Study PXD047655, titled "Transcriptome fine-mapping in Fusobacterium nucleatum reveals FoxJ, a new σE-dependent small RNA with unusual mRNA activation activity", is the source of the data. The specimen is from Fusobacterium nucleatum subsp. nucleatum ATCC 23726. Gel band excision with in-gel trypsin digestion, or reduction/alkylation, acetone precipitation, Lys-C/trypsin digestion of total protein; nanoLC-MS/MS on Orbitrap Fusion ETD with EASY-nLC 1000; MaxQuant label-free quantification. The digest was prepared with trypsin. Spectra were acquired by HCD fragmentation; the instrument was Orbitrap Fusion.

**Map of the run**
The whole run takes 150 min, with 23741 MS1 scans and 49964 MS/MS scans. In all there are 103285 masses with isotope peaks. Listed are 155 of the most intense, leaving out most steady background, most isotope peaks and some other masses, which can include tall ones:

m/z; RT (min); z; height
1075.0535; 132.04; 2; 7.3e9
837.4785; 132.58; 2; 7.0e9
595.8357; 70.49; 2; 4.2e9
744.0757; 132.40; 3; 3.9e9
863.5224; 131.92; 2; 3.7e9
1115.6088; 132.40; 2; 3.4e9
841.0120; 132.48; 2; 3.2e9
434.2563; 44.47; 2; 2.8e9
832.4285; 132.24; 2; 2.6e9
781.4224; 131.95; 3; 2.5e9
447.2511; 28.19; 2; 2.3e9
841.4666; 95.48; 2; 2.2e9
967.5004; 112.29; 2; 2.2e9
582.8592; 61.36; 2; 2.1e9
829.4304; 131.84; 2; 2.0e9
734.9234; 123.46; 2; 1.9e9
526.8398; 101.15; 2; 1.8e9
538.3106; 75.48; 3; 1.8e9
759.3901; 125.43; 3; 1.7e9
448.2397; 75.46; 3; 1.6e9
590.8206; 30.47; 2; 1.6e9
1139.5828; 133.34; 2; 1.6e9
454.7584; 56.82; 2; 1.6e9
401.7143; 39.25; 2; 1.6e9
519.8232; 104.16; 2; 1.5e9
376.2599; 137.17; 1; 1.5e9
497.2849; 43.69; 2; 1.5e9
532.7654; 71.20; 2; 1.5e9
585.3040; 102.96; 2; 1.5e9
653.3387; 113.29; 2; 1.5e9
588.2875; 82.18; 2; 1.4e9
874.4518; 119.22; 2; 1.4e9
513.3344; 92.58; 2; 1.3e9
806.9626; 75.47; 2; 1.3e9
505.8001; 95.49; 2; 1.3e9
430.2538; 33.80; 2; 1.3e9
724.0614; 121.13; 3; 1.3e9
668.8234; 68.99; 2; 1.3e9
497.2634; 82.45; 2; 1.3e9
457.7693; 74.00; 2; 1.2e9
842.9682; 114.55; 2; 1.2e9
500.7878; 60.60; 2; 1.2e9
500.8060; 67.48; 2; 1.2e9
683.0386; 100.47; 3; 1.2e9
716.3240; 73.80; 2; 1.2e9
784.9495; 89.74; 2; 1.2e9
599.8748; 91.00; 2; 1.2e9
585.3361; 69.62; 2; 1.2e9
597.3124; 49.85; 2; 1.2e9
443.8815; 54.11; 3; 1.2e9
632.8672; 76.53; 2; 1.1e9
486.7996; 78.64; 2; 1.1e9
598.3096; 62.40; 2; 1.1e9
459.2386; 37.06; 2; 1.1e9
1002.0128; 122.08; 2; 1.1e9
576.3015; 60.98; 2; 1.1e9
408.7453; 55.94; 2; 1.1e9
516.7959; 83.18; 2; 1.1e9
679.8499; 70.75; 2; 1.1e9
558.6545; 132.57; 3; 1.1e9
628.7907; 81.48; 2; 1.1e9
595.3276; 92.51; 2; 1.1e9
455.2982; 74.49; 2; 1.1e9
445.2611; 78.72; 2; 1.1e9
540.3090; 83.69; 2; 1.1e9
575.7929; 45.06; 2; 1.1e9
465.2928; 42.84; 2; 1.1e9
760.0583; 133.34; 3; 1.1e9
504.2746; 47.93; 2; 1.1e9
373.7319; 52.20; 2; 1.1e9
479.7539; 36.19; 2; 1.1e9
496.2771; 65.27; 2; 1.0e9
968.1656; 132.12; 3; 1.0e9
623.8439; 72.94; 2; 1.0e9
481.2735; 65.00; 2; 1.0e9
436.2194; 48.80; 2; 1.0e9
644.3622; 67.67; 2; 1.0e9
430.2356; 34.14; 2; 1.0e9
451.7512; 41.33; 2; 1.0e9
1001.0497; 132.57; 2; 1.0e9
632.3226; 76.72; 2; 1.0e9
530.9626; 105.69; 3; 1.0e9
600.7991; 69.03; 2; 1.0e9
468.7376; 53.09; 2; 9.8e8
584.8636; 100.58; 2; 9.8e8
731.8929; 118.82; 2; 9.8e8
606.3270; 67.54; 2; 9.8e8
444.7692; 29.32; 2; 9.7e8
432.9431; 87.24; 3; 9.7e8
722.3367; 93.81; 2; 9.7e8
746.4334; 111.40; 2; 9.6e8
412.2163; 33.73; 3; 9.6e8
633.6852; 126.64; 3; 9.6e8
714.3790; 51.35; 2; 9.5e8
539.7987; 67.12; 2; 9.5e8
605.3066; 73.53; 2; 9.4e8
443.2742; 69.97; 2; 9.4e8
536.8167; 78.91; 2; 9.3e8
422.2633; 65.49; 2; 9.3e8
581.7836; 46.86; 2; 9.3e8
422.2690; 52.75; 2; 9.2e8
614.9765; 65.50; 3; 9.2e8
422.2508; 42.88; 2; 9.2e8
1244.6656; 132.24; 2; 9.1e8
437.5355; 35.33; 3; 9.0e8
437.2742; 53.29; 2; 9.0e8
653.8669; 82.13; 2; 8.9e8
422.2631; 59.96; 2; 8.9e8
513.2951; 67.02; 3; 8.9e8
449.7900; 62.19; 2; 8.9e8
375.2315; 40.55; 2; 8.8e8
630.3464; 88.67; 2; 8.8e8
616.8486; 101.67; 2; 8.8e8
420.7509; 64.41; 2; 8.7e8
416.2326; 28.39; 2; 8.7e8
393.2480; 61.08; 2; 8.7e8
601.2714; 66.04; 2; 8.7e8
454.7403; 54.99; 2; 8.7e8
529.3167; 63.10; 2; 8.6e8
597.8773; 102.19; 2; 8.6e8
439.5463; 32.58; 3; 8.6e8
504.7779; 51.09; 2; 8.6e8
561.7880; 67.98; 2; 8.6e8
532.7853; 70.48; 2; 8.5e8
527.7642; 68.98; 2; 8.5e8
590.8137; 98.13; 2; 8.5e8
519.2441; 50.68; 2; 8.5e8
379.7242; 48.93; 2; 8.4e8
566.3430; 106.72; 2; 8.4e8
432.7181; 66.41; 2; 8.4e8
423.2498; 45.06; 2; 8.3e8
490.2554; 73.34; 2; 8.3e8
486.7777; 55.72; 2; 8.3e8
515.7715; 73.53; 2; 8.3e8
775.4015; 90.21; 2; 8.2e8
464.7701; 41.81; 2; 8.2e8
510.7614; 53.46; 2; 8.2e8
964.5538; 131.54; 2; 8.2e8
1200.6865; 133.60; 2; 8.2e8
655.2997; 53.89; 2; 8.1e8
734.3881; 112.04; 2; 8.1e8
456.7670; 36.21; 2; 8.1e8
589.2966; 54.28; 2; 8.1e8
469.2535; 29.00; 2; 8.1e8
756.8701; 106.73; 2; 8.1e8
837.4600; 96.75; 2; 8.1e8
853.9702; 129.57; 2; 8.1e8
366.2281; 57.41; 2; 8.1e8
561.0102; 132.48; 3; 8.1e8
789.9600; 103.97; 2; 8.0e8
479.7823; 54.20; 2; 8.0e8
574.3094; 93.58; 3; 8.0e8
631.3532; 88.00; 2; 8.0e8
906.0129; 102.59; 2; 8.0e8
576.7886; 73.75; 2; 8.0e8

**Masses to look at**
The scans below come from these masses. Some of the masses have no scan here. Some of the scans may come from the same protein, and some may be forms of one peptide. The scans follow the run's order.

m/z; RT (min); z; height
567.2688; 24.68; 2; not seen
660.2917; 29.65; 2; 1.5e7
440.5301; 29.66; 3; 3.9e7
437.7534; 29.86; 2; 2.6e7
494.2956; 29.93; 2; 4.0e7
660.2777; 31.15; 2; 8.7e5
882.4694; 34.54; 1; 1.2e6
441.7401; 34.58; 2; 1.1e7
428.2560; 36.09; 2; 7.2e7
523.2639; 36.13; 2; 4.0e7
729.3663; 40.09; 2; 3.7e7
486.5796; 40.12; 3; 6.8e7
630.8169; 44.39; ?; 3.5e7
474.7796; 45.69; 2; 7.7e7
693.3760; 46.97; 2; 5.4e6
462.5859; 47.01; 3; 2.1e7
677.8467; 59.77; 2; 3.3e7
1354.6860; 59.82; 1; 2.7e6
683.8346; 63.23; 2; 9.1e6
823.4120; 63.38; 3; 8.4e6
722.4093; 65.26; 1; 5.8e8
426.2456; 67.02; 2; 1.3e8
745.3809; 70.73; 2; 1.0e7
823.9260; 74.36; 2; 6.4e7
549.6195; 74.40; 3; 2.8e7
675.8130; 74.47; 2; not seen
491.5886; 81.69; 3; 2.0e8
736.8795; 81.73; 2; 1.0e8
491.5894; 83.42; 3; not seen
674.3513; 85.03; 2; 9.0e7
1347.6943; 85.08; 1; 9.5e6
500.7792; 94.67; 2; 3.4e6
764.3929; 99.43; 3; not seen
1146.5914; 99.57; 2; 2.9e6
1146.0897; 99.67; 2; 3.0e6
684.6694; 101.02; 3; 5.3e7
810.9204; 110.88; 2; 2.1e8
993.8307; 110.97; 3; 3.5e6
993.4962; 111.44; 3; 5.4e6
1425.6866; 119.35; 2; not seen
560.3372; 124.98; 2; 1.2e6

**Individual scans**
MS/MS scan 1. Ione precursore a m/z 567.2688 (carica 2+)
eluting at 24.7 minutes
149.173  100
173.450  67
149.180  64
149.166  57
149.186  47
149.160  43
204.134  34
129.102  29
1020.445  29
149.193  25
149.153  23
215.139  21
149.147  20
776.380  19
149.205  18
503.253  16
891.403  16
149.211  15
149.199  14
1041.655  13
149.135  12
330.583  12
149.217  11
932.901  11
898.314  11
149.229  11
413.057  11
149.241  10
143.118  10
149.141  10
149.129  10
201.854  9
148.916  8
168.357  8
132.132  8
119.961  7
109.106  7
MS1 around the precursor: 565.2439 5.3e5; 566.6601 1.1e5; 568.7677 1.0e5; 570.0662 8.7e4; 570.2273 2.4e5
Potential peptides:
1. IEDN(deam)KVDDGK (55%)
Fragment matches:
ion	m/z
y_1-H2O	129.102
y_2	204.134
a_2	215.139
y_7	776.380
y_8	891.403
y_9	1020.445

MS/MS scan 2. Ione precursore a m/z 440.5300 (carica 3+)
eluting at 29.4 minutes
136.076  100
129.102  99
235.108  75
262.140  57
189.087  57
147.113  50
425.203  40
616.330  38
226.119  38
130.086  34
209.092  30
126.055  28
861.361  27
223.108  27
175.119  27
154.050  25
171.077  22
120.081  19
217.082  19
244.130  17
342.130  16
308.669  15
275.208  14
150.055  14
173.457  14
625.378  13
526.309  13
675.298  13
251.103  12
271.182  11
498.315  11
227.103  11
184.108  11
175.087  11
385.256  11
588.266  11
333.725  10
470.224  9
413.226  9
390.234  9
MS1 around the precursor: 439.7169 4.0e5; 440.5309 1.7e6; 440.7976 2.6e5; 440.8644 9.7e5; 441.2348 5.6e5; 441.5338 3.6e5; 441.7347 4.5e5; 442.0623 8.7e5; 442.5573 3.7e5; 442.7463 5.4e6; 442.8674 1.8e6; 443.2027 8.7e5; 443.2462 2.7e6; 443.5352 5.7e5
Potential peptides:
1. SENKGESYYDK (99%)
Fragment matches:
ion	m/z
y_1-H2O	129.102
y_1-NH3	130.086
Imm-Y	136.076
y_1	147.113
a_2	189.087
b_2	217.082
y_2-H2O	244.130
y_2	262.140
y_3	425.203
y_4	588.266
y_5	675.298
y_7	861.361
Further peaks fit a co-eluting peptide: RVNKPVVIHTR [z=3] - y_1 175.119, y_3 413.226, b_4 498.315, y_4 526.309, y_5 625.378

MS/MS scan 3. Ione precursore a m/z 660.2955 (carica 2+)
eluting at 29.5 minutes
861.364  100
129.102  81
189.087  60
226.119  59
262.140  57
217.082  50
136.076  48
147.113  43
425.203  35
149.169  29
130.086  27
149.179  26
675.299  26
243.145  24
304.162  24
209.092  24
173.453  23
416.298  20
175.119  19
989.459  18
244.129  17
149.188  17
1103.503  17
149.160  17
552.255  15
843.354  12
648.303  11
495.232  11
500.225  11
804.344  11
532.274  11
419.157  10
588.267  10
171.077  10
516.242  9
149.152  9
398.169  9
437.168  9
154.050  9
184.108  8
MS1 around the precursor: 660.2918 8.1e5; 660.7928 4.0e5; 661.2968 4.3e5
Same neutral mass as scan 2, in a different charge state and at about the same time. Shared peaks include scan 2's b_2, y_1, y_2, y_3, y_4, y_5 and y_7.
Potential peptides:
1. SENKGESYYDK (90%)
Fragment matches:
ion	m/z
y_1-H2O	129.102
y_1-NH3	130.086
Imm-Y	136.076
y_1	147.113
a_2	189.087
b_2	217.082
internal NK	243.145
y_2-H2O	244.129
y_2	262.140
y_3	425.203
internal GESY	437.168
y_8++	495.232
b_5	516.242
y_9++	552.255
y_4	588.267
y_5	675.299
y_6	804.344
y_7-H2O	843.354
y_7	861.364
y_8	989.459
y_9	1103.503

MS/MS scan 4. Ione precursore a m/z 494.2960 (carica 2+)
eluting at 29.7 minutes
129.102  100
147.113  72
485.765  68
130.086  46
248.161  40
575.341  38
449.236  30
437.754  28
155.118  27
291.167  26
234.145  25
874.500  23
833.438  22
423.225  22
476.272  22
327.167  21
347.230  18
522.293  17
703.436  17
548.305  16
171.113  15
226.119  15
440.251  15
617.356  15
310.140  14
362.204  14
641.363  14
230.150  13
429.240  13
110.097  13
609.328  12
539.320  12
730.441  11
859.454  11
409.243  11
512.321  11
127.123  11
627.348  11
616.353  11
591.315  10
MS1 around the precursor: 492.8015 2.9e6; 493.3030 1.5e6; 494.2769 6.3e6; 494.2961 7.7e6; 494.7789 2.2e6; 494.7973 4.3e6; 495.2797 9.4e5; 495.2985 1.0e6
Potential peptides:
1. LGNKVEVTK (99%)
Fragment matches:
ion	m/z
y_1-H2O	129.102
y_1-NH3	130.086
y_1	147.113
b_2	171.113
y_2-H2O	230.150
y_2	248.161
y_3	347.230
b_7-NH3++	362.204
y_7++	409.243
y_8-NH3++	429.240
y_8++	437.754
y_4	476.272
b_5	512.321
y_5	575.341
b_6	641.363
y_6	703.436
y_8	874.500

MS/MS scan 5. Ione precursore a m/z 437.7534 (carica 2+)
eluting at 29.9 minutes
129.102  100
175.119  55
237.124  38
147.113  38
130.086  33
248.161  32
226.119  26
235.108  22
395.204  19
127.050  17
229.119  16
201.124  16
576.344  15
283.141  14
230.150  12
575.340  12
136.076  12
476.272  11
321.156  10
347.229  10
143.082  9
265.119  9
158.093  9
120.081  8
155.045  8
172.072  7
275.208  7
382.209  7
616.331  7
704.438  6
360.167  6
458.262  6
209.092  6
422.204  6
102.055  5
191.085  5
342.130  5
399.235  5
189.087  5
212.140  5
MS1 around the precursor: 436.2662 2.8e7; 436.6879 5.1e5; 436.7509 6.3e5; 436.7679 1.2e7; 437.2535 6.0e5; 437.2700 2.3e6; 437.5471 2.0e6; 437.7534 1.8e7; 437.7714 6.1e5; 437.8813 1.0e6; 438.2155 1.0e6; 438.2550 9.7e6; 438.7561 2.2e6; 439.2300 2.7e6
Relative to scan 4, the neutral mass is about 113.09 Da lighter. Shared peaks include that scan's y_1, y_2, y_3, y_4 and y_5. Moved by the same mass: that scan's b_5 to 399.235 (b_4 here).
Potential peptides:
1. GNKVEVTK (99%)
Fragment matches:
ion	m/z
Imm-E	102.055
y_1-H2O	129.102
y_1-NH3	130.086
y_1	147.113
b_2-NH3	155.045
b_2	172.072
y_2-H2O	230.150
y_2	248.161
b_3-NH3	283.141
y_3	347.229
b_4-NH3	382.209
b_4	399.235
y_4-H2O	458.262
y_4	476.272
y_5	575.340

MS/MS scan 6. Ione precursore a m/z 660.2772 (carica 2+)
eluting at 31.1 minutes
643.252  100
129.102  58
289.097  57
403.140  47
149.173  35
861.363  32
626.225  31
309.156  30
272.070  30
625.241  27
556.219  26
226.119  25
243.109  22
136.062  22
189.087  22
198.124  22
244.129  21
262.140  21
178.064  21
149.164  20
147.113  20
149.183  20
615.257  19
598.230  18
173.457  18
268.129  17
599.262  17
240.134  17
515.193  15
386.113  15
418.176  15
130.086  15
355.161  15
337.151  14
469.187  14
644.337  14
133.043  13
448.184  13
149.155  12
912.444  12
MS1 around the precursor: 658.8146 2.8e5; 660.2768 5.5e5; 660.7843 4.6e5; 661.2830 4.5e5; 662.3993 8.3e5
Potential peptides:
1. NETNGESYYDK (55%)
Fragment matches:
ion	m/z
y_1-H2O	129.102
y_1-NH3	130.086
y_1	147.113
y_2-H2O	244.129
y_2	262.140
y_7	861.363

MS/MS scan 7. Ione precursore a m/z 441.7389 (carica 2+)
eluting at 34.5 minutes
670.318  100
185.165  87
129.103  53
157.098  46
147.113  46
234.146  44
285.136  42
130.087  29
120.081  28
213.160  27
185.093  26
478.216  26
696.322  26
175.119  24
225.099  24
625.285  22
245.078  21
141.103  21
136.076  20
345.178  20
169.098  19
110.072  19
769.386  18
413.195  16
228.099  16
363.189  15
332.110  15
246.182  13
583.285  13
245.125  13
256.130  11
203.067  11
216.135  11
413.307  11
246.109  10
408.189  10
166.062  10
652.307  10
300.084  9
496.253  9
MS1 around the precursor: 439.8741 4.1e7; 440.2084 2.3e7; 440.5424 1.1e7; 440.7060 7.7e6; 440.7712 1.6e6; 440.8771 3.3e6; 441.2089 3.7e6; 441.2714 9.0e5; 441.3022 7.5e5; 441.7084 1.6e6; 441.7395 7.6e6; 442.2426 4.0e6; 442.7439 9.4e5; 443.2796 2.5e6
Potential peptides:
1. IVSSAYSR (99%)
Fragment matches:
ion	m/z
Imm-Y	136.076
y_1	175.119
a_2	185.165
b_2	213.160
internal SSA-H2O	228.099
y_2-NH3	245.125
internal SSA	246.109
internal VSSA	345.178
y_3-NH3	408.189
y_4	496.253
y_5	583.285
y_6-H2O	652.307
y_6	670.318
y_7	769.386

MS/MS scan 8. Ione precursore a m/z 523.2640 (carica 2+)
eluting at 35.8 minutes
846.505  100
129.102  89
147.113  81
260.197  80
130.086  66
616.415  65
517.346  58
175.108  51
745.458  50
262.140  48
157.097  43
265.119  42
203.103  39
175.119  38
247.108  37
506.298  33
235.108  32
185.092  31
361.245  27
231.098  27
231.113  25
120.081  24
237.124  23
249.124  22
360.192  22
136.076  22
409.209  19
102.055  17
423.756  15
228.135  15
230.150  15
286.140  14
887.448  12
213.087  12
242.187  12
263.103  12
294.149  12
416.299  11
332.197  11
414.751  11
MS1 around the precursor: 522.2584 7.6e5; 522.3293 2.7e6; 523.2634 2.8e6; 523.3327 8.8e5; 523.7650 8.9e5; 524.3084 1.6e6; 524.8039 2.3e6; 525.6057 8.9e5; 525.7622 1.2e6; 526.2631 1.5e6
Potential peptides:
1. EFETYTKK (60%)
Fragment matches:
ion	m/z
a_1	102.055
Imm-F	120.081
y_1-H2O	129.102
y_1-NH3	130.086
Imm-Y	136.076
y_1	147.113
a_2	249.124

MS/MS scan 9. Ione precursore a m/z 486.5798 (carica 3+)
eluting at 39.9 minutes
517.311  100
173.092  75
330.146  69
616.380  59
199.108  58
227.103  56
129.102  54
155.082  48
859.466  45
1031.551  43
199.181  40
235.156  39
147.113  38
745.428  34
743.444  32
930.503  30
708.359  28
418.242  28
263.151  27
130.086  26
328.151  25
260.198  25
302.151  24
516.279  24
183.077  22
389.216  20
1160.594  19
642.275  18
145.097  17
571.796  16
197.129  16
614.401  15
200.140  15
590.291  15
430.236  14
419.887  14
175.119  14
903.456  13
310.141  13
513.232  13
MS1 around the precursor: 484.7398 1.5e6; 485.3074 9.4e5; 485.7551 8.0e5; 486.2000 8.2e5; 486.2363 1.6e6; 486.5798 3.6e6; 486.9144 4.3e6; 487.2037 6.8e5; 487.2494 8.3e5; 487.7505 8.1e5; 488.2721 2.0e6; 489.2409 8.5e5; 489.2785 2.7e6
Potential peptides:
1. EAPETANEVVRDK (99%)
Fragment matches:
ion	m/z
y_1-H2O	129.102
y_1-NH3	130.086
y_1	147.113
a_2	173.092
b_2-H2O	183.077
internal PE-CO	199.108
internal PE	227.103
internal PET-H2O	310.141
internal PET	328.151
y_3	418.242
y_11+++	419.887
y_7++	430.236
internal PETAN	513.232
y_9++	516.279
y_4	517.311
y_10-H2O++	571.796
b_11-NH3++	590.291
y_5	616.380
internal PETANE	642.275
y_6	745.428
y_7	859.466
y_8	930.503
y_9	1031.551
y_10	1160.594

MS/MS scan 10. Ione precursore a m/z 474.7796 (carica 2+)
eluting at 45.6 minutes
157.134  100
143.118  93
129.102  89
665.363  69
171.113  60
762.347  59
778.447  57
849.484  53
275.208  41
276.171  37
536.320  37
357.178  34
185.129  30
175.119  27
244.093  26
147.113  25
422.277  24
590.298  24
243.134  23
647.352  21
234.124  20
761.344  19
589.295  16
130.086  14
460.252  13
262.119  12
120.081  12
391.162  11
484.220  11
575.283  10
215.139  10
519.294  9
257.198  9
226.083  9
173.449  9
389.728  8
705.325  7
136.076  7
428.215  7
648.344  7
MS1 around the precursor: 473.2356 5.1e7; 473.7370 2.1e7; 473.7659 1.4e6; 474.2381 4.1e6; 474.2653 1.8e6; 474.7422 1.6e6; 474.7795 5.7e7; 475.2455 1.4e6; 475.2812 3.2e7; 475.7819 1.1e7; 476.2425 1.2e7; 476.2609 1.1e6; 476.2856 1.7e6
Potential peptides:
1. VAIENFKK (99%)
Fragment matches:
ion	m/z
Imm-F	120.081
y_1-H2O	129.102
y_1-NH3	130.086
a_2	143.118
y_1	147.113
b_2	171.113
internal IE-CO	215.139
internal EN-H2O	226.083
internal NF-CO	234.124
internal IE	243.134
internal EN	244.093
y_2-H2O	257.198
internal NF	262.119
y_2	275.208
internal FK	276.171
y_6++	389.728
internal ENF	391.162
y_3	422.277
internal AIEN	428.215
y_4-NH3	519.294
y_4	536.320
y_5-H2O	647.352
y_5	665.363
y_6	778.447
y_7	849.484
Further peaks fit a co-eluting peptide: ALGDEGLDR [z=2] - y_1 175.119, b_2 185.129, b_4 357.178, y_4 460.252, y_5 589.295, y_7 761.344

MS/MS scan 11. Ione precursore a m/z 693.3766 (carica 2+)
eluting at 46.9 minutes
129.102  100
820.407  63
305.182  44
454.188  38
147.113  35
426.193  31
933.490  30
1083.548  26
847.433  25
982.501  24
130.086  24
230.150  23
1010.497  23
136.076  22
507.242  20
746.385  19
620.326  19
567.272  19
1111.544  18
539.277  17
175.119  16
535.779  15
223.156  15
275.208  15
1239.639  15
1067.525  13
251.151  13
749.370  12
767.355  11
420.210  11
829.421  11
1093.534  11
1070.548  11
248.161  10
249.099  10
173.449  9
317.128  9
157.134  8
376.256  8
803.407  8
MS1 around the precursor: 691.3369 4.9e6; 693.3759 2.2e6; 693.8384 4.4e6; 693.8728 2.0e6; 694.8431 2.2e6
Potential peptides:
1. AIREFETYTKK (99%)
Fragment matches:
ion	m/z
y_1-H2O	129.102
y_1-NH3	130.086
Imm-Y	136.076
y_1	147.113
a_2	157.134
y_2	275.208
y_3	376.256
b_10++	620.326
b_6	746.385
b_7-H2O	829.421
b_7	847.433
a_8	982.501
b_8	1010.497
a_9	1083.548
b_9-H2O	1093.534
b_9	1111.544
b_10	1239.639
Further peaks fit a co-eluting peptide: MGQHIAELSDGTK [z=2] - y_2 248.161, y_3 305.182, b_3 317.128, y_4 420.210, b_4 454.188, y_5 507.242, b_5 567.272, y_7 749.370, b_7 767.355, y_8 820.407, y_9 933.490, y_10 1070.548

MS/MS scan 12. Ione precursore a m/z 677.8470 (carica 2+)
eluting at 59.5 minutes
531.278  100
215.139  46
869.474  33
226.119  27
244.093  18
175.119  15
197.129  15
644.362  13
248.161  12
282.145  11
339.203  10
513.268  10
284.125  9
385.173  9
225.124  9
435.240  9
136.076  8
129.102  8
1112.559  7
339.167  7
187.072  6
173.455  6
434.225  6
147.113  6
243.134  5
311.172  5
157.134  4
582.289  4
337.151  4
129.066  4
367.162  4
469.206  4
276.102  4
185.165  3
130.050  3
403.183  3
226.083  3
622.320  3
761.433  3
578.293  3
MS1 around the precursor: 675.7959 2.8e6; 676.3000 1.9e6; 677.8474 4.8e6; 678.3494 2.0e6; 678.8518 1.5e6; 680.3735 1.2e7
Potential peptides:
1. EIGGEPQIPGETK (99%)
Fragment matches:
ion	m/z
y_1-H2O	129.102
y_1	147.113
internal GE	187.072
a_2	215.139
b_2-H2O	225.124
internal GGE-H2O	226.083
internal PQ	226.119
b_2	243.134
internal GGE	244.093
y_2	248.161
b_3-H2O	282.145
internal GEP	284.125
b_4-H2O	339.167
internal PQI	339.203
internal PGET	385.173
y_4	434.225
y_8++	435.240
y_5-H2O	513.268
y_5	531.278
internal PQIPGE	622.320
y_6	644.362
y_8	869.474
y_11	1112.559

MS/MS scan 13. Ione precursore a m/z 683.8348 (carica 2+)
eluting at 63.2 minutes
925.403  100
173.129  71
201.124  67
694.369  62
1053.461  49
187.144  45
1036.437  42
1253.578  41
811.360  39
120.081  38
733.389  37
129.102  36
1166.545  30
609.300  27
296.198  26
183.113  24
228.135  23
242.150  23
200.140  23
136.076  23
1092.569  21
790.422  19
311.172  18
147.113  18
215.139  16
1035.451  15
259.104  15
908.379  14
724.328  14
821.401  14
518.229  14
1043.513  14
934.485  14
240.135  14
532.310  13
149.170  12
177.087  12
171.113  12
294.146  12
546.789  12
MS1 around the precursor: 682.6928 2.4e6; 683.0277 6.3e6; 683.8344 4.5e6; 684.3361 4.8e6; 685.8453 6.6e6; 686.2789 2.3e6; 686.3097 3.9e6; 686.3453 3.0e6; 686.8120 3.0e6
Potential peptides:
1. ISLQNSDREFAS (99%)
Fragment matches:
ion	m/z
Imm-F	120.081
a_2	173.129
y_2	177.087
b_2-H2O	183.113
b_2	201.124
internal LQ	242.150
b_3-H2O	296.198
y_9-H2O++	518.229
y_5	609.300
y_6	724.328
y_7	811.360
y_8-NH3	908.379
y_8	925.403
y_9-H2O	1035.451
y_9-NH3	1036.437
b_9	1043.513
y_9	1053.461
y_10	1166.545
y_11	1253.578

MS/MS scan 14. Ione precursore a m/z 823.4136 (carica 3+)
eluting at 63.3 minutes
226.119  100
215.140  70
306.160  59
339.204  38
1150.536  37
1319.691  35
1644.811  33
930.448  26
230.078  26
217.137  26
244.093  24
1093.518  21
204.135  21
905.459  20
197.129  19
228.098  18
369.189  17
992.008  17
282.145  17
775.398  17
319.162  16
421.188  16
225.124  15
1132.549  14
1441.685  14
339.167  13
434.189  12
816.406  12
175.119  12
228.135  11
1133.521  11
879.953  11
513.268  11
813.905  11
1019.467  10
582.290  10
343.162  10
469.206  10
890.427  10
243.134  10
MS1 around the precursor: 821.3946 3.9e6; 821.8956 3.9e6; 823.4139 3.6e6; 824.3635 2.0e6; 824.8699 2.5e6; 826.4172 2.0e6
Compared with scan 12, the neutral mass is about 1113.54 Da heavier. The peaks in common include scan 12's b_2. Moved by the same mass, divided by the ion's charge: that scan's y_5 to 1644.811 (y_15 here), y_8++ to 992.008 (y_18++ here).
Potential peptides:
1. EIGGEPQIPGETKIEDNKVDDGK (90%)
Fragment matches:
ion	m/z
y_2	204.135
a_2	215.140
b_2-H2O	225.124
internal IGG	228.135
b_2	243.134
internal GGE	244.093
b_3-H2O	282.145
y_3	319.162
b_4-H2O	339.167
internal PQI	339.204
y_4	434.189
internal PGETK	513.268
y_7	775.398
y_15-H2O++	813.905
y_8	890.427
y_18++	992.008
y_9	1019.467
y_10	1132.549
y_15	1644.811

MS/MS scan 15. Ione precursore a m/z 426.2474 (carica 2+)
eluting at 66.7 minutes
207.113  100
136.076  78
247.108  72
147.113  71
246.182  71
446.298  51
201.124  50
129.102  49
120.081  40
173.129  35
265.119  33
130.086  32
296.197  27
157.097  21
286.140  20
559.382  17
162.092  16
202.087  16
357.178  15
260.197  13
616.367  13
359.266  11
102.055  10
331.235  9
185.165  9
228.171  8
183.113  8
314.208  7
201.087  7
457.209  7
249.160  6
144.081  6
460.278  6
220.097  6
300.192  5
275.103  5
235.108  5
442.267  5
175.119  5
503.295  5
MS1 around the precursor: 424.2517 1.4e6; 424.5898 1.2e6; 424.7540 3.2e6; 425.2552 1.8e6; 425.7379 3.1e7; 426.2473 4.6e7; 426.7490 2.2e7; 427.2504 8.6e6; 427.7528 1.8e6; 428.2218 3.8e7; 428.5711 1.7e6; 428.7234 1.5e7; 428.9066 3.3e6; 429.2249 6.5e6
Potential peptides:
1. EYLSIVK (99%)
Fragment matches:
ion	m/z
a_1	102.055
y_1-H2O	129.102
y_1-NH3	130.086
Imm-Y	136.076
y_1	147.113
y_2-H2O	228.171
y_2	246.182
a_2	265.119
b_2-H2O	275.103
internal LSI-H2O	296.197
internal SIV	300.192
internal LSI	314.208
y_3	359.266
y_4	446.298
y_5	559.382

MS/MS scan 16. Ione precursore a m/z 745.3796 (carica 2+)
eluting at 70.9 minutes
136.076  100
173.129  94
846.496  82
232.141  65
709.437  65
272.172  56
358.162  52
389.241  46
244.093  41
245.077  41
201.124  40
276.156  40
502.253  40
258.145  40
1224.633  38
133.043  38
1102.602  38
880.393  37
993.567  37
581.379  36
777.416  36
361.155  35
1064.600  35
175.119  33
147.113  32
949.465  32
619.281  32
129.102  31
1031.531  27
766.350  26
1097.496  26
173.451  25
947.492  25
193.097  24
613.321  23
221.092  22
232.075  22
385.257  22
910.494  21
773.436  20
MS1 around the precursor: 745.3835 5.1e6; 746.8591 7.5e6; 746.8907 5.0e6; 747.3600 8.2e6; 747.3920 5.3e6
Potential peptides:
1. SIC(cam)AFHQM(ox)ILPR with an M+1 precursor (99%)
Fragment matches:
ion	m/z
Imm-C(cam)	133.043
a_2	173.129
y_1	175.119
b_2	201.124
y_2	272.172
b_3	361.155
y_3	385.257
y_5-CH4SO	581.379
y_6-CH4SO	709.437
y_6	773.436
y_7-CH4SO	846.496
y_7	910.494
y_8-CH4SO	993.567
y_9-CH4SO	1064.600
y_10-CH4SO	1224.633

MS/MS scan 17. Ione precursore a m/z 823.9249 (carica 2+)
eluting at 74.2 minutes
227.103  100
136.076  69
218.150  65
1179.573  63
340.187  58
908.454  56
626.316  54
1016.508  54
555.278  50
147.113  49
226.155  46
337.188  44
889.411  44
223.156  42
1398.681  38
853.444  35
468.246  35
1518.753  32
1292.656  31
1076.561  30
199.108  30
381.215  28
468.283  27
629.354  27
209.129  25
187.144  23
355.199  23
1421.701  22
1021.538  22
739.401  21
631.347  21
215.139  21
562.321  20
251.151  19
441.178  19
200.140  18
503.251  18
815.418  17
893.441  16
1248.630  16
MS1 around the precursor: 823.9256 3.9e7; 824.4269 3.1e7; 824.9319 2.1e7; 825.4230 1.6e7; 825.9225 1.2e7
Potential peptides:
1. KPEIYYNIASSYAK (99%)
Fragment matches:
ion	m/z
Imm-Y	136.076
y_1	147.113
internal PE-CO	199.108
y_2-H2O	200.140
b_2-NH3	209.129
y_2	218.150
b_2	226.155
internal PE	227.103
b_3-H2O	337.188
internal PEI	340.187
b_3	355.199
y_3	381.215
internal YYN	441.178
y_4	468.246
b_4	468.283
internal PEIY	503.251
y_5	555.278
y_6	626.316
b_5	631.347
y_7	739.401
prec-NH3++	815.418
y_8	853.444
b_7	908.454
y_9	1016.508
b_8	1021.538
y_10	1179.573
b_11-H2O	1248.630
y_11	1292.656
y_12	1421.701
y_13	1518.753

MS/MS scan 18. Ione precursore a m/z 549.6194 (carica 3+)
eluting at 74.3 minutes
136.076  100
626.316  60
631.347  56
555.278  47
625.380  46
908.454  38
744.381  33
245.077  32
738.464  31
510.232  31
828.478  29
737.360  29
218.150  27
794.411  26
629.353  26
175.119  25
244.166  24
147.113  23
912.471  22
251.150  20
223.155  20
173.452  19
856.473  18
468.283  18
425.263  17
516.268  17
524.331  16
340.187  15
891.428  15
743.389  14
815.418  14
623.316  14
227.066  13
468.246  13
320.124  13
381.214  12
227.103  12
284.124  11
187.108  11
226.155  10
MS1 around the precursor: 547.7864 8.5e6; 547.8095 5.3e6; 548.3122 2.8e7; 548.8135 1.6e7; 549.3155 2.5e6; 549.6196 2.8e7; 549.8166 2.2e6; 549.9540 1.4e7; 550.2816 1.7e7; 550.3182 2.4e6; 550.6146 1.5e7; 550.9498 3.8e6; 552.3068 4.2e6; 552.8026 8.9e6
Same neutral mass as scan 17, in a different charge state and at about the same time. Recurring here: scan 17's b_5, b_7, y_1, y_2, y_3, y_4, y_5 and y_6.
Potential peptides:
1. KPEIYYNIASSYAK (99%)
Fragment matches:
ion	m/z
Imm-Y	136.076
y_1	147.113
y_2	218.150
b_2	226.155
internal PE	227.103
internal PEI	340.187
y_3	381.214
y_4	468.246
b_4	468.283
y_5	555.278
y_6	626.316
b_5	631.347
b_6	794.411
b_7-NH3	891.428
b_7	908.454
Further peaks fit a co-eluting peptide: HISGDINPADLGFHR [z=3] - y_1 175.119, b_2 251.150, b_5 510.232, y_4 516.268, b_6 623.316, y_5 629.353, b_7 737.360, y_6 744.381, y_7 815.418, y_8 912.471

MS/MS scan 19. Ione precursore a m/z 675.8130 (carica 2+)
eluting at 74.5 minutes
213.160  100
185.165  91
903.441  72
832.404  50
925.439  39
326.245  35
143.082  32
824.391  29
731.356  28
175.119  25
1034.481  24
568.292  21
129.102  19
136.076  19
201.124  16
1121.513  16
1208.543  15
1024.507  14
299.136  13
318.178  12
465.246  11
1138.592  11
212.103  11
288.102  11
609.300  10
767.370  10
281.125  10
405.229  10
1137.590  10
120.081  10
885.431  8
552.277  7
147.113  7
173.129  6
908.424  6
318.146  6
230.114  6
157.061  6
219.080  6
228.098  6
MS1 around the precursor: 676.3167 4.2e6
Potential peptides:
1. AASSMATYYMVR (99%)
Fragment matches:
ion	m/z
Imm-Y	136.076
b_2	143.082
y_1	175.119
b_3-H2O	212.103
internal SM	219.080
b_3	230.114
b_4-H2O	299.136
y_3	405.229
y_4	568.292
y_5	731.356
y_6	832.404
y_7-H2O	885.431
y_7	903.441
y_8	1034.481
y_9	1121.513
y_10	1208.543

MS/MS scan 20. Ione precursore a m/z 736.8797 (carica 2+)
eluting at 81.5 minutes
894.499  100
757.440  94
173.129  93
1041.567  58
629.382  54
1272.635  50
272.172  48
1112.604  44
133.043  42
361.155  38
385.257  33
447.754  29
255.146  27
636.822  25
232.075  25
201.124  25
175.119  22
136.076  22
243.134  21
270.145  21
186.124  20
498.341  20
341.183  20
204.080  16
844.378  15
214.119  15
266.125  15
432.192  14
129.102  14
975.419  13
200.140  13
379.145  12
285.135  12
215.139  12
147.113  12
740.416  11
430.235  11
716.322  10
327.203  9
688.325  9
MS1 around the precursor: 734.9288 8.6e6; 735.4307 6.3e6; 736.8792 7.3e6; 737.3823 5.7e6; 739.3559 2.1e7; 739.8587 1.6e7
Potential peptides:
1. SIC(cam)AFHQMILPR (99%)
Fragment matches:
ion	m/z
Imm-C(cam)	133.043
a_2	173.129
y_1	175.119
b_2	201.124
internal C(cam)A-CO	204.080
internal C(cam)A	232.075
y_2-NH3	255.146
internal HQ	266.125
y_2	272.172
internal FH	285.135
b_3	361.155
internal C(cam)AF	379.145
y_3	385.257
b_4	432.192
y_7++	447.754
y_4	498.341
y_5	629.382
y_10++	636.822
a_6	688.325
b_6	716.322
y_6-NH3	740.416
y_6	757.440
b_7	844.378
y_7	894.499
b_8	975.419
y_8	1041.567
y_9	1112.604
y_10	1272.635

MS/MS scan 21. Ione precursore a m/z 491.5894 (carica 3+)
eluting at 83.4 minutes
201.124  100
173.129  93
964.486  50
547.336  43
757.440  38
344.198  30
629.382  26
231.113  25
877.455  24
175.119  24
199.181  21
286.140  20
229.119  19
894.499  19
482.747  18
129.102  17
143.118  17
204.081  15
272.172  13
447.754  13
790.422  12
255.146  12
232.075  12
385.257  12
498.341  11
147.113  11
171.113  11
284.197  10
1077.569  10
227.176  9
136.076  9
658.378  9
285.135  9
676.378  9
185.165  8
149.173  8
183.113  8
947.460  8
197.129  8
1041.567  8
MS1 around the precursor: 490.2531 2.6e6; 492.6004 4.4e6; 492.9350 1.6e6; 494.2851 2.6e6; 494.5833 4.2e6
Same neutral mass as scan 20, at another charge, but 2 min later. Shared peaks include that scan's y_2, y_3, y_4, y_5, y_6, y_7, y_7++ and y_8.
Potential peptides:
1. SIC(cam)AFHQMILPR (99%)
Fragment matches:
ion	m/z
a_2	173.129
y_1	175.119
b_2-H2O	183.113
internal IL-CO	199.181
b_2	201.124
internal C(cam)A-CO	204.081
internal IL	227.176
internal C(cam)A	232.075
y_2-NH3	255.146
y_2	272.172
internal FH	285.135
y_3	385.257
y_7++	447.754
y_4	498.341
y_5	629.382
y_6	757.440
y_7	894.499
y_8	1041.567

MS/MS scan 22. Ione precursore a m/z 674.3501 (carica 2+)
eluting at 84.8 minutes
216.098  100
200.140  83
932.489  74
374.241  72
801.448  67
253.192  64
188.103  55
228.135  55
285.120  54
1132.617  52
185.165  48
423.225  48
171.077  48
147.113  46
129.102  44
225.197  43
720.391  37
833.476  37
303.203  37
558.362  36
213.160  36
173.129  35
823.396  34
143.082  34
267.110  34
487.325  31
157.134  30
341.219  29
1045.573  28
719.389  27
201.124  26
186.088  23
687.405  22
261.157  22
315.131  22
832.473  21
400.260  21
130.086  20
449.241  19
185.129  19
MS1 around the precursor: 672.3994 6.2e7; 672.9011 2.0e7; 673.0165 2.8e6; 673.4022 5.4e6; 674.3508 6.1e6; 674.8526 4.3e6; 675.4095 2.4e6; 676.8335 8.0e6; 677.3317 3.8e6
Potential peptides:
1. NTSLMNEALAGVK (99%)
Fragment matches:
ion	m/z
y_1-H2O	129.102
y_1-NH3	130.086
y_1	147.113
internal AL-CO	157.134
internal SL-CO	173.129
internal AL	185.129
a_2	188.103
internal SL	201.124
b_2	216.098
internal AGV	228.135
b_3-H2O	285.120
y_3	303.203
internal NEA	315.131
internal LAGV	341.219
y_4	374.241
y_5	487.325
y_6	558.362
y_7	687.405
y_8	801.448
y_9	932.489
y_10	1045.573

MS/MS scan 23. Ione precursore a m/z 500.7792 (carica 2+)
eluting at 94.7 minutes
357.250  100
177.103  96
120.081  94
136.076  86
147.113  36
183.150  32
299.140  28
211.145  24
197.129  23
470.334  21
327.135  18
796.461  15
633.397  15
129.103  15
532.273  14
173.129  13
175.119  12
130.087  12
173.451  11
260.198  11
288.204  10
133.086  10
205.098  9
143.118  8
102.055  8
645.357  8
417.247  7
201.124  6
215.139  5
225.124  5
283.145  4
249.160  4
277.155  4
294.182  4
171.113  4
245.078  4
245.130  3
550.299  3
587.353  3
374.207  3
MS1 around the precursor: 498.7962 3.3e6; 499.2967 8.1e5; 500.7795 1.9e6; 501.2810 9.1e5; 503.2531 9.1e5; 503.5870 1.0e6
Potential peptides:
1. GFYYLPIK (99%)
Fragment matches:
ion	m/z
Imm-F	120.081
y_1-H2O	129.103
y_1-NH3	130.087
Imm-Y	136.076
y_1	147.113
a_2	177.103
internal LP-CO	183.150
b_2	205.098
internal LP	211.145
internal YL-CO	249.160
y_2	260.198
internal YL	277.155
internal YY-CO	299.140
internal YY	327.135
y_3	357.250
internal YLP	374.207
y_4	470.334
y_5	633.397
y_6	796.461

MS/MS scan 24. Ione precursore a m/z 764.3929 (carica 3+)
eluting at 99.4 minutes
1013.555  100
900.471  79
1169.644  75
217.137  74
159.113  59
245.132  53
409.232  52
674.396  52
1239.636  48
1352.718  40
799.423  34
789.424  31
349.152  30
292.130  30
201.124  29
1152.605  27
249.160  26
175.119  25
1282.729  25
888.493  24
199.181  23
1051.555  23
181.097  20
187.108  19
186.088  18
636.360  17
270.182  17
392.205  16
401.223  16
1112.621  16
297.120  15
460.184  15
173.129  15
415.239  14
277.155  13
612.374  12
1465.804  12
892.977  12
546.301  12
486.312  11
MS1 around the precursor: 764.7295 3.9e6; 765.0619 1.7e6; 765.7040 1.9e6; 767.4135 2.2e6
Potential peptides:
1. SVYQGQYILSTYVDGSLNRK (90%)
Fragment matches:
ion	m/z
a_2	159.113
b_2	187.108
internal YQG	349.152
y_6	674.396
y_7	789.424
y_8	888.493
y_9	1051.555
y_10	1152.605
y_11	1239.636
y_12	1352.718
y_13	1465.804
Further peaks fit a co-eluting peptide: MLIGVLTYNIPHR [z=2] - y_1 175.119, b_2 245.132, y_3 409.232, b_4 415.239, y_5 636.360, y_6 799.423, y_7 900.471, y_8 1013.555, y_9 1112.621, y_10 1169.644, y_11 1282.729

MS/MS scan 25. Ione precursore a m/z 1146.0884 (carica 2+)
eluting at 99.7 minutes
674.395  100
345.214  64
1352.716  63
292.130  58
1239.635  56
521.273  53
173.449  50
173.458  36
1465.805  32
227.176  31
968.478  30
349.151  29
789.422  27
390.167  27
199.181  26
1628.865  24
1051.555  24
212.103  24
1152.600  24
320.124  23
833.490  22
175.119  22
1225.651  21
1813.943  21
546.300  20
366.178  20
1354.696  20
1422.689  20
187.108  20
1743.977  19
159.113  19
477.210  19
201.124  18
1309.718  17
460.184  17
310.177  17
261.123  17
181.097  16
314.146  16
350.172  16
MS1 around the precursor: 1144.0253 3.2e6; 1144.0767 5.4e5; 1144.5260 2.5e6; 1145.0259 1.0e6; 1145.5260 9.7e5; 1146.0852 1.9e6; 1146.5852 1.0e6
The same neutral mass as scan 24, at another charge and at about the same time. Recurring here: scan 24's b_2, y_6, y_7, y_9, y_10, y_11, y_12 and y_13.
Potential peptides:
1. SVYQGQYILSTYVDGSLNRK (99%)
Fragment matches:
ion	m/z
a_2	159.113
b_2	187.108
internal QGQ	314.146
internal YQG	349.151
b_3	350.172
internal YQGQ	477.210
y_6	674.395
y_7	789.422
y_9	1051.555
y_10	1152.600
y_11	1239.635
y_12	1352.716
y_13	1465.805
y_14	1628.865
y_16	1813.943

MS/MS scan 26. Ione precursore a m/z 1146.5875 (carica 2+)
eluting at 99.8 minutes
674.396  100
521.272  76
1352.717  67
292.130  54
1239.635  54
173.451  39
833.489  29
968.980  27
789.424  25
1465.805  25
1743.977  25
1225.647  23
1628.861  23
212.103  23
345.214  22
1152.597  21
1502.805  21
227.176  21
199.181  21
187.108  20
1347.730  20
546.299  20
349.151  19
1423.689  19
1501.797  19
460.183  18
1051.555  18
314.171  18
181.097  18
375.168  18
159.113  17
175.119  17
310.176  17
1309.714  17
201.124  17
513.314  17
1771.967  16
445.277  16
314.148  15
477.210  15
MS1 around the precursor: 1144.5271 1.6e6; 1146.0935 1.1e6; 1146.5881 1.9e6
Potential peptides:
1. SVYQGQYILSTYVDGSLNRK with an M+1 precursor (90%)
Fragment matches:
ion	m/z
a_2	159.113
b_2	187.108
internal QGQ	314.148
internal YQG	349.151
internal YQGQ	477.210
y_4-NH3	513.314
y_6	674.396
y_7	789.424
y_9	1051.555
y_10	1152.597
y_11	1239.635
y_12	1352.717
y_13	1465.805
y_14	1628.861

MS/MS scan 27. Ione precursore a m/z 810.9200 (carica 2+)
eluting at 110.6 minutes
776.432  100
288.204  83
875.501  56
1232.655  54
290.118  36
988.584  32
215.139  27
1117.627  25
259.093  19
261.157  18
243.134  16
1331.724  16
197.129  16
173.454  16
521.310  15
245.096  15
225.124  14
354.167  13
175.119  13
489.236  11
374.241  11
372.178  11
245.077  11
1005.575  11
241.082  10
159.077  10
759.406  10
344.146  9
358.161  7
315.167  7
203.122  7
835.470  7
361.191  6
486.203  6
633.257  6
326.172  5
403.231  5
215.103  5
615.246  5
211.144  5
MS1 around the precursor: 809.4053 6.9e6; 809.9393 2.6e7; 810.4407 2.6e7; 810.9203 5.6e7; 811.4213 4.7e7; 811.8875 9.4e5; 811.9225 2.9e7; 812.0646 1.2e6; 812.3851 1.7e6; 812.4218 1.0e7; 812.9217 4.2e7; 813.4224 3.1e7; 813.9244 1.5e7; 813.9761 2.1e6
Potential peptides:
1. TGMVDEIVPLYDLR (99%)
Fragment matches:
ion	m/z
b_2	159.077
y_1	175.119
internal VP	197.129
internal PL	211.144
internal VD	215.103
internal EI-CO	215.139
internal EI-H2O	225.124
internal EI	243.134
internal DE	245.077
y_2	288.204
b_3	290.118
internal VDE	344.146
internal DEI	358.161
y_3	403.231
b_5-H2O	486.203
internal PLYD	489.236
b_6-H2O	615.246
b_6	633.257
y_6-NH3	759.406
y_6	776.432
y_7	875.501
y_8	988.584
y_9	1117.627
y_10	1232.655
y_11	1331.724

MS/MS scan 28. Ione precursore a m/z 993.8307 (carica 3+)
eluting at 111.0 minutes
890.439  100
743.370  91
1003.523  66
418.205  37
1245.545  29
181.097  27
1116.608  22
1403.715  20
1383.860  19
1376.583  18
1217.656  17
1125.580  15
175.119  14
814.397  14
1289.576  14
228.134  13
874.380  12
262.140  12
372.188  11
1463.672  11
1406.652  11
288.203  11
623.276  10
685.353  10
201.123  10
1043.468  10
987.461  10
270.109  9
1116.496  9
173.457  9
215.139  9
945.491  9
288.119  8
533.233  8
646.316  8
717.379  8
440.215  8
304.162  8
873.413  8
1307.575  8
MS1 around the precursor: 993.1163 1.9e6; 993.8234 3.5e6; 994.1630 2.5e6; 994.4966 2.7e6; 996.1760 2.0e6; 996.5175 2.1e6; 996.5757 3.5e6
Potential peptides:
1. KVEDNVENN(deam)YTVGLGETLIFPLDNER (60%)
2. KVEDNVEN(deam)NYTVGLGETLIFPLDNER (35%)
Localization is not certain.
Fragment matches (best match):
ion	m/z
y_1	175.119
internal TV	201.123
internal TL	215.139
internal GLG	228.134
internal GET-H2O	270.109
internal GET	288.119
y_2	304.162
y_6++	372.188
y_3	418.205
internal PLDN	440.215
y_4	533.233
y_5	646.316
b_6	685.353
y_6	743.370
b_7	814.397
y_7-NH3	873.413
y_7	890.439
y_8	1003.523
b_9	1043.468
y_9	1116.608
y_10	1217.656
b_11-H2O	1289.576
b_11	1307.575
y_12	1403.715
b_12	1406.652
b_13	1463.672

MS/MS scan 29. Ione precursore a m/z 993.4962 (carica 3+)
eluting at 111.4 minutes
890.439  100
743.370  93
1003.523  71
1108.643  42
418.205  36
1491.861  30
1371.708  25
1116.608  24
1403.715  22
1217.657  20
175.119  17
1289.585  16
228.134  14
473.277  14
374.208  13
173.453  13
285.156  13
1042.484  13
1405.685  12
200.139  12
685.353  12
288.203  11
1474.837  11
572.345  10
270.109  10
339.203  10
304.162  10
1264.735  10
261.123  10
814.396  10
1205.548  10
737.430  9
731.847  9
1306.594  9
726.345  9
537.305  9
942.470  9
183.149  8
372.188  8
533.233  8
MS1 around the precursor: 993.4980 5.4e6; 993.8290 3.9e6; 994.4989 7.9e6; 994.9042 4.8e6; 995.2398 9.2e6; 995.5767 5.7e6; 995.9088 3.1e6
Potential peptides:
1. KVEDNVENNYTVGLGETLIFPLDNER (99%)
Fragment matches:
ion	m/z
y_1	175.119
internal GLG	228.134
y_2	304.162
b_3-H2O	339.203
y_6++	372.188
y_3	418.205
y_4	533.233
b_6	685.353
y_6-NH3	726.345
b_13++	731.847
y_6	743.370
b_7	814.396
y_7	890.439
y_8	1003.523
b_9	1042.484
y_9	1116.608
b_10	1205.548
y_10	1217.657
b_11	1306.594
y_12	1403.715

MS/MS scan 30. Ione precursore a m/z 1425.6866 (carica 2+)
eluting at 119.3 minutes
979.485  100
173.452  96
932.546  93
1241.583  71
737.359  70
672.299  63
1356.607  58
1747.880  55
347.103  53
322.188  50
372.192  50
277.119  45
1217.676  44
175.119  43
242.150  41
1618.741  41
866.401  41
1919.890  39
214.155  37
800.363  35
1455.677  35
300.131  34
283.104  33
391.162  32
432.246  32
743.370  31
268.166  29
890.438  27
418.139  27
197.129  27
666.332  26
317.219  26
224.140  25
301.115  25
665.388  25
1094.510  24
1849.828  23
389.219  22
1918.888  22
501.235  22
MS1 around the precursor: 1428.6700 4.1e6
Relative to scan 29, this peptide measures about 128.11 Da lighter. Shared peaks include scan 29's y_1, y_6, y_7 and y_10.
Potential peptides:
1. VEDNVENNYTVGLGETLIFPLDNER (60%)
Fragment matches:
ion	m/z
y_1	175.119
y_6	743.370
y_7	890.438
y_10	1217.676

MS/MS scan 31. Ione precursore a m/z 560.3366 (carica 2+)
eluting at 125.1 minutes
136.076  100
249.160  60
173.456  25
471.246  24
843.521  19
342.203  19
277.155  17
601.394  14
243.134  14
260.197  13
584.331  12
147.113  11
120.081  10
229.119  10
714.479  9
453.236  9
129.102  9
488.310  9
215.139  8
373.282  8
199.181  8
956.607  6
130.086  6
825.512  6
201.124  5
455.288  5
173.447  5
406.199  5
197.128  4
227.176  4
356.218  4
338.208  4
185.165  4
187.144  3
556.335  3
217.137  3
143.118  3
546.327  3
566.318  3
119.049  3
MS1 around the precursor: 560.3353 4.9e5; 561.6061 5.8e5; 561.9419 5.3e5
Potential peptides:
1. YLEILDILK (99%)
Fragment matches:
ion	m/z
y_1-H2O	129.102
y_1-NH3	130.086
Imm-Y	136.076
y_1	147.113
internal IL-CO	199.181
internal LD-CO	201.124
internal LE-CO	215.139
internal IL	227.176
internal LD	229.119
internal LE	243.134
a_2	249.160
y_2	260.197
b_2	277.155
internal LEI-H2O	338.208
internal ILD	342.203
internal LEI	356.218
y_3	373.282
b_3	406.199
internal ILDI	455.288
internal EILD	471.246
y_4	488.310
y_5	601.394
y_6	714.479
y_7-H2O	825.512
y_7	843.521
y_8	956.607

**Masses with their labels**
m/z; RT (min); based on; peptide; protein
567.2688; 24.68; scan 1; IEDN(deam)KVDDGK (uncertain); Lipoprotein (D5RD81), if the peptide is right
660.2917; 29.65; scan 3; SENKGESYYDK; Lipoprotein (D5RD81)
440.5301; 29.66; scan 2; SENKGESYYDK; Lipoprotein (D5RD81)
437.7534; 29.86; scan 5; GNKVEVTK; Lipoprotein (D5RD81)
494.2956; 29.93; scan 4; LGNKVEVTK; Lipoprotein (D5RD81)
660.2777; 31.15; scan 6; NETNGESYYDK (uncertain); a variant or close relative of Lipoprotein (D5RD81), if the peptide is right
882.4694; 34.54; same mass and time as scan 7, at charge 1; IVSSAYSR; Peptidase, M48 family (D5REG0)
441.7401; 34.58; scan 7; IVSSAYSR; Peptidase, M48 family (D5REG0)
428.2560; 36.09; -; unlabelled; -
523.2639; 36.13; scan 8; EFETYTKK (uncertain); gcdA, if the peptide is right
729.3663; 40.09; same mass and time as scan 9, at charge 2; EAPETANEVVRDK; Lipoprotein (D5RD81)
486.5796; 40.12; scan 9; EAPETANEVVRDK; Lipoprotein (D5RD81)
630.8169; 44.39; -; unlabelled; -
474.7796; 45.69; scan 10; VAIENFKK; Lipoprotein (D5RD81)
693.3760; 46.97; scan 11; AIREFETYTKK; gcdA
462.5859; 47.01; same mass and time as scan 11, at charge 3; AIREFETYTKK; gcdA
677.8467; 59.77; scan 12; EIGGEPQIPGETK; Lipoprotein (D5RD81)
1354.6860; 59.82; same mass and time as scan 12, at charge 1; EIGGEPQIPGETK; Lipoprotein (D5RD81)
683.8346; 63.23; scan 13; ISLQNSDREFAS; Peptidase, M48 family (D5REG0)
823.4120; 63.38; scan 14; EIGGEPQIPGETKIEDNKVDDGK; Lipoprotein (D5RD81)
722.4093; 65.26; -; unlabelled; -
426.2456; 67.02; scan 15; EYLSIVK; Lipoprotein (D5RD81)
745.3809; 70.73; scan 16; SIC(cam)AFHQM(ox)ILPR with an M+1 precursor; gcdA
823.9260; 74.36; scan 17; KPEIYYNIASSYAK; Lipoprotein (D5RD81)
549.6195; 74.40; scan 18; KPEIYYNIASSYAK; Lipoprotein (D5RD81)
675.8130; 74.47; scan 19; AASSMATYYMVR; Peptidase, M48 family (D5REG0)
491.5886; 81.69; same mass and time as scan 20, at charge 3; SIC(cam)AFHQMILPR; gcdA
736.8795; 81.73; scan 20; SIC(cam)AFHQMILPR; gcdA
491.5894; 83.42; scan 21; SIC(cam)AFHQMILPR; gcdA
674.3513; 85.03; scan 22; NTSLMNEALAGVK; Lipoprotein (D5RD81)
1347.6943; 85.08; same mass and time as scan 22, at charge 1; NTSLMNEALAGVK; Lipoprotein (D5RD81)
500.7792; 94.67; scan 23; GFYYLPIK; AbiEi antitoxin C-terminal domain-containing protein (D5RFY8)
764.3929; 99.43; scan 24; SVYQGQYILSTYVDGSLNRK; Lipoprotein (D5RD81)
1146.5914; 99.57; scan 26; SVYQGQYILSTYVDGSLNRK with an M+1 precursor; Lipoprotein (D5RD81)
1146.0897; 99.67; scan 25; SVYQGQYILSTYVDGSLNRK; Lipoprotein (D5RD81)
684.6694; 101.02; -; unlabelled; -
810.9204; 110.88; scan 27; TGMVDEIVPLYDLR; gcdA
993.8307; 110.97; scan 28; KVEDNVENN(deam)YTVGLGETLIFPLDNER (site uncertain); Lipoprotein (D5RD81)
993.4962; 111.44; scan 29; KVEDNVENNYTVGLGETLIFPLDNER; Lipoprotein (D5RD81)
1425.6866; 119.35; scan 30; VEDNVENNYTVGLGETLIFPLDNER (uncertain); Lipoprotein (D5RD81), if the peptide is right
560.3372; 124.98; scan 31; YLEILDILK; AbiEi antitoxin C-terminal domain-containing protein (D5RFY8)

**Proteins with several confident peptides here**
- Scans 2, 3, 4, 5, 9, 10, 12, 14, 15, 17, 18, 22, 24, 25, 26, 28 and 29: 12 peptides of Lipoprotein (HMPREF0397_1166, D5RD81). These scans cover residues 34-56, 69-75, 84-109, 135-154, 218-230, 297-309, 330-340, 351-358 and 369-391 of its 417 residues. Scans 1, 6 and 30 may belong here too.
- Scans 7, 13 and 19: 3 peptides of Peptidase, M48 family (HMPREF0397_1595, D5REG0). These scans cover residues 198-209, 218-225 and 259-270 of its 308 residues.
- Scans 11, 16, 20, 21 and 27: 3 peptides of Glutaconyl-CoA decarboxylase subunit alpha (gcdA, D5RC23). These scans cover residues 533-546 and 562-584 of its 584 residues. Scan 8 may belong here too.
- Scans 23 and 31: 2 peptides of AbiEi antitoxin C-terminal domain-containing protein (HMPREF0397_2123, D5RFY8). These scans cover residues 54-61 and 142-150 of its 239 residues.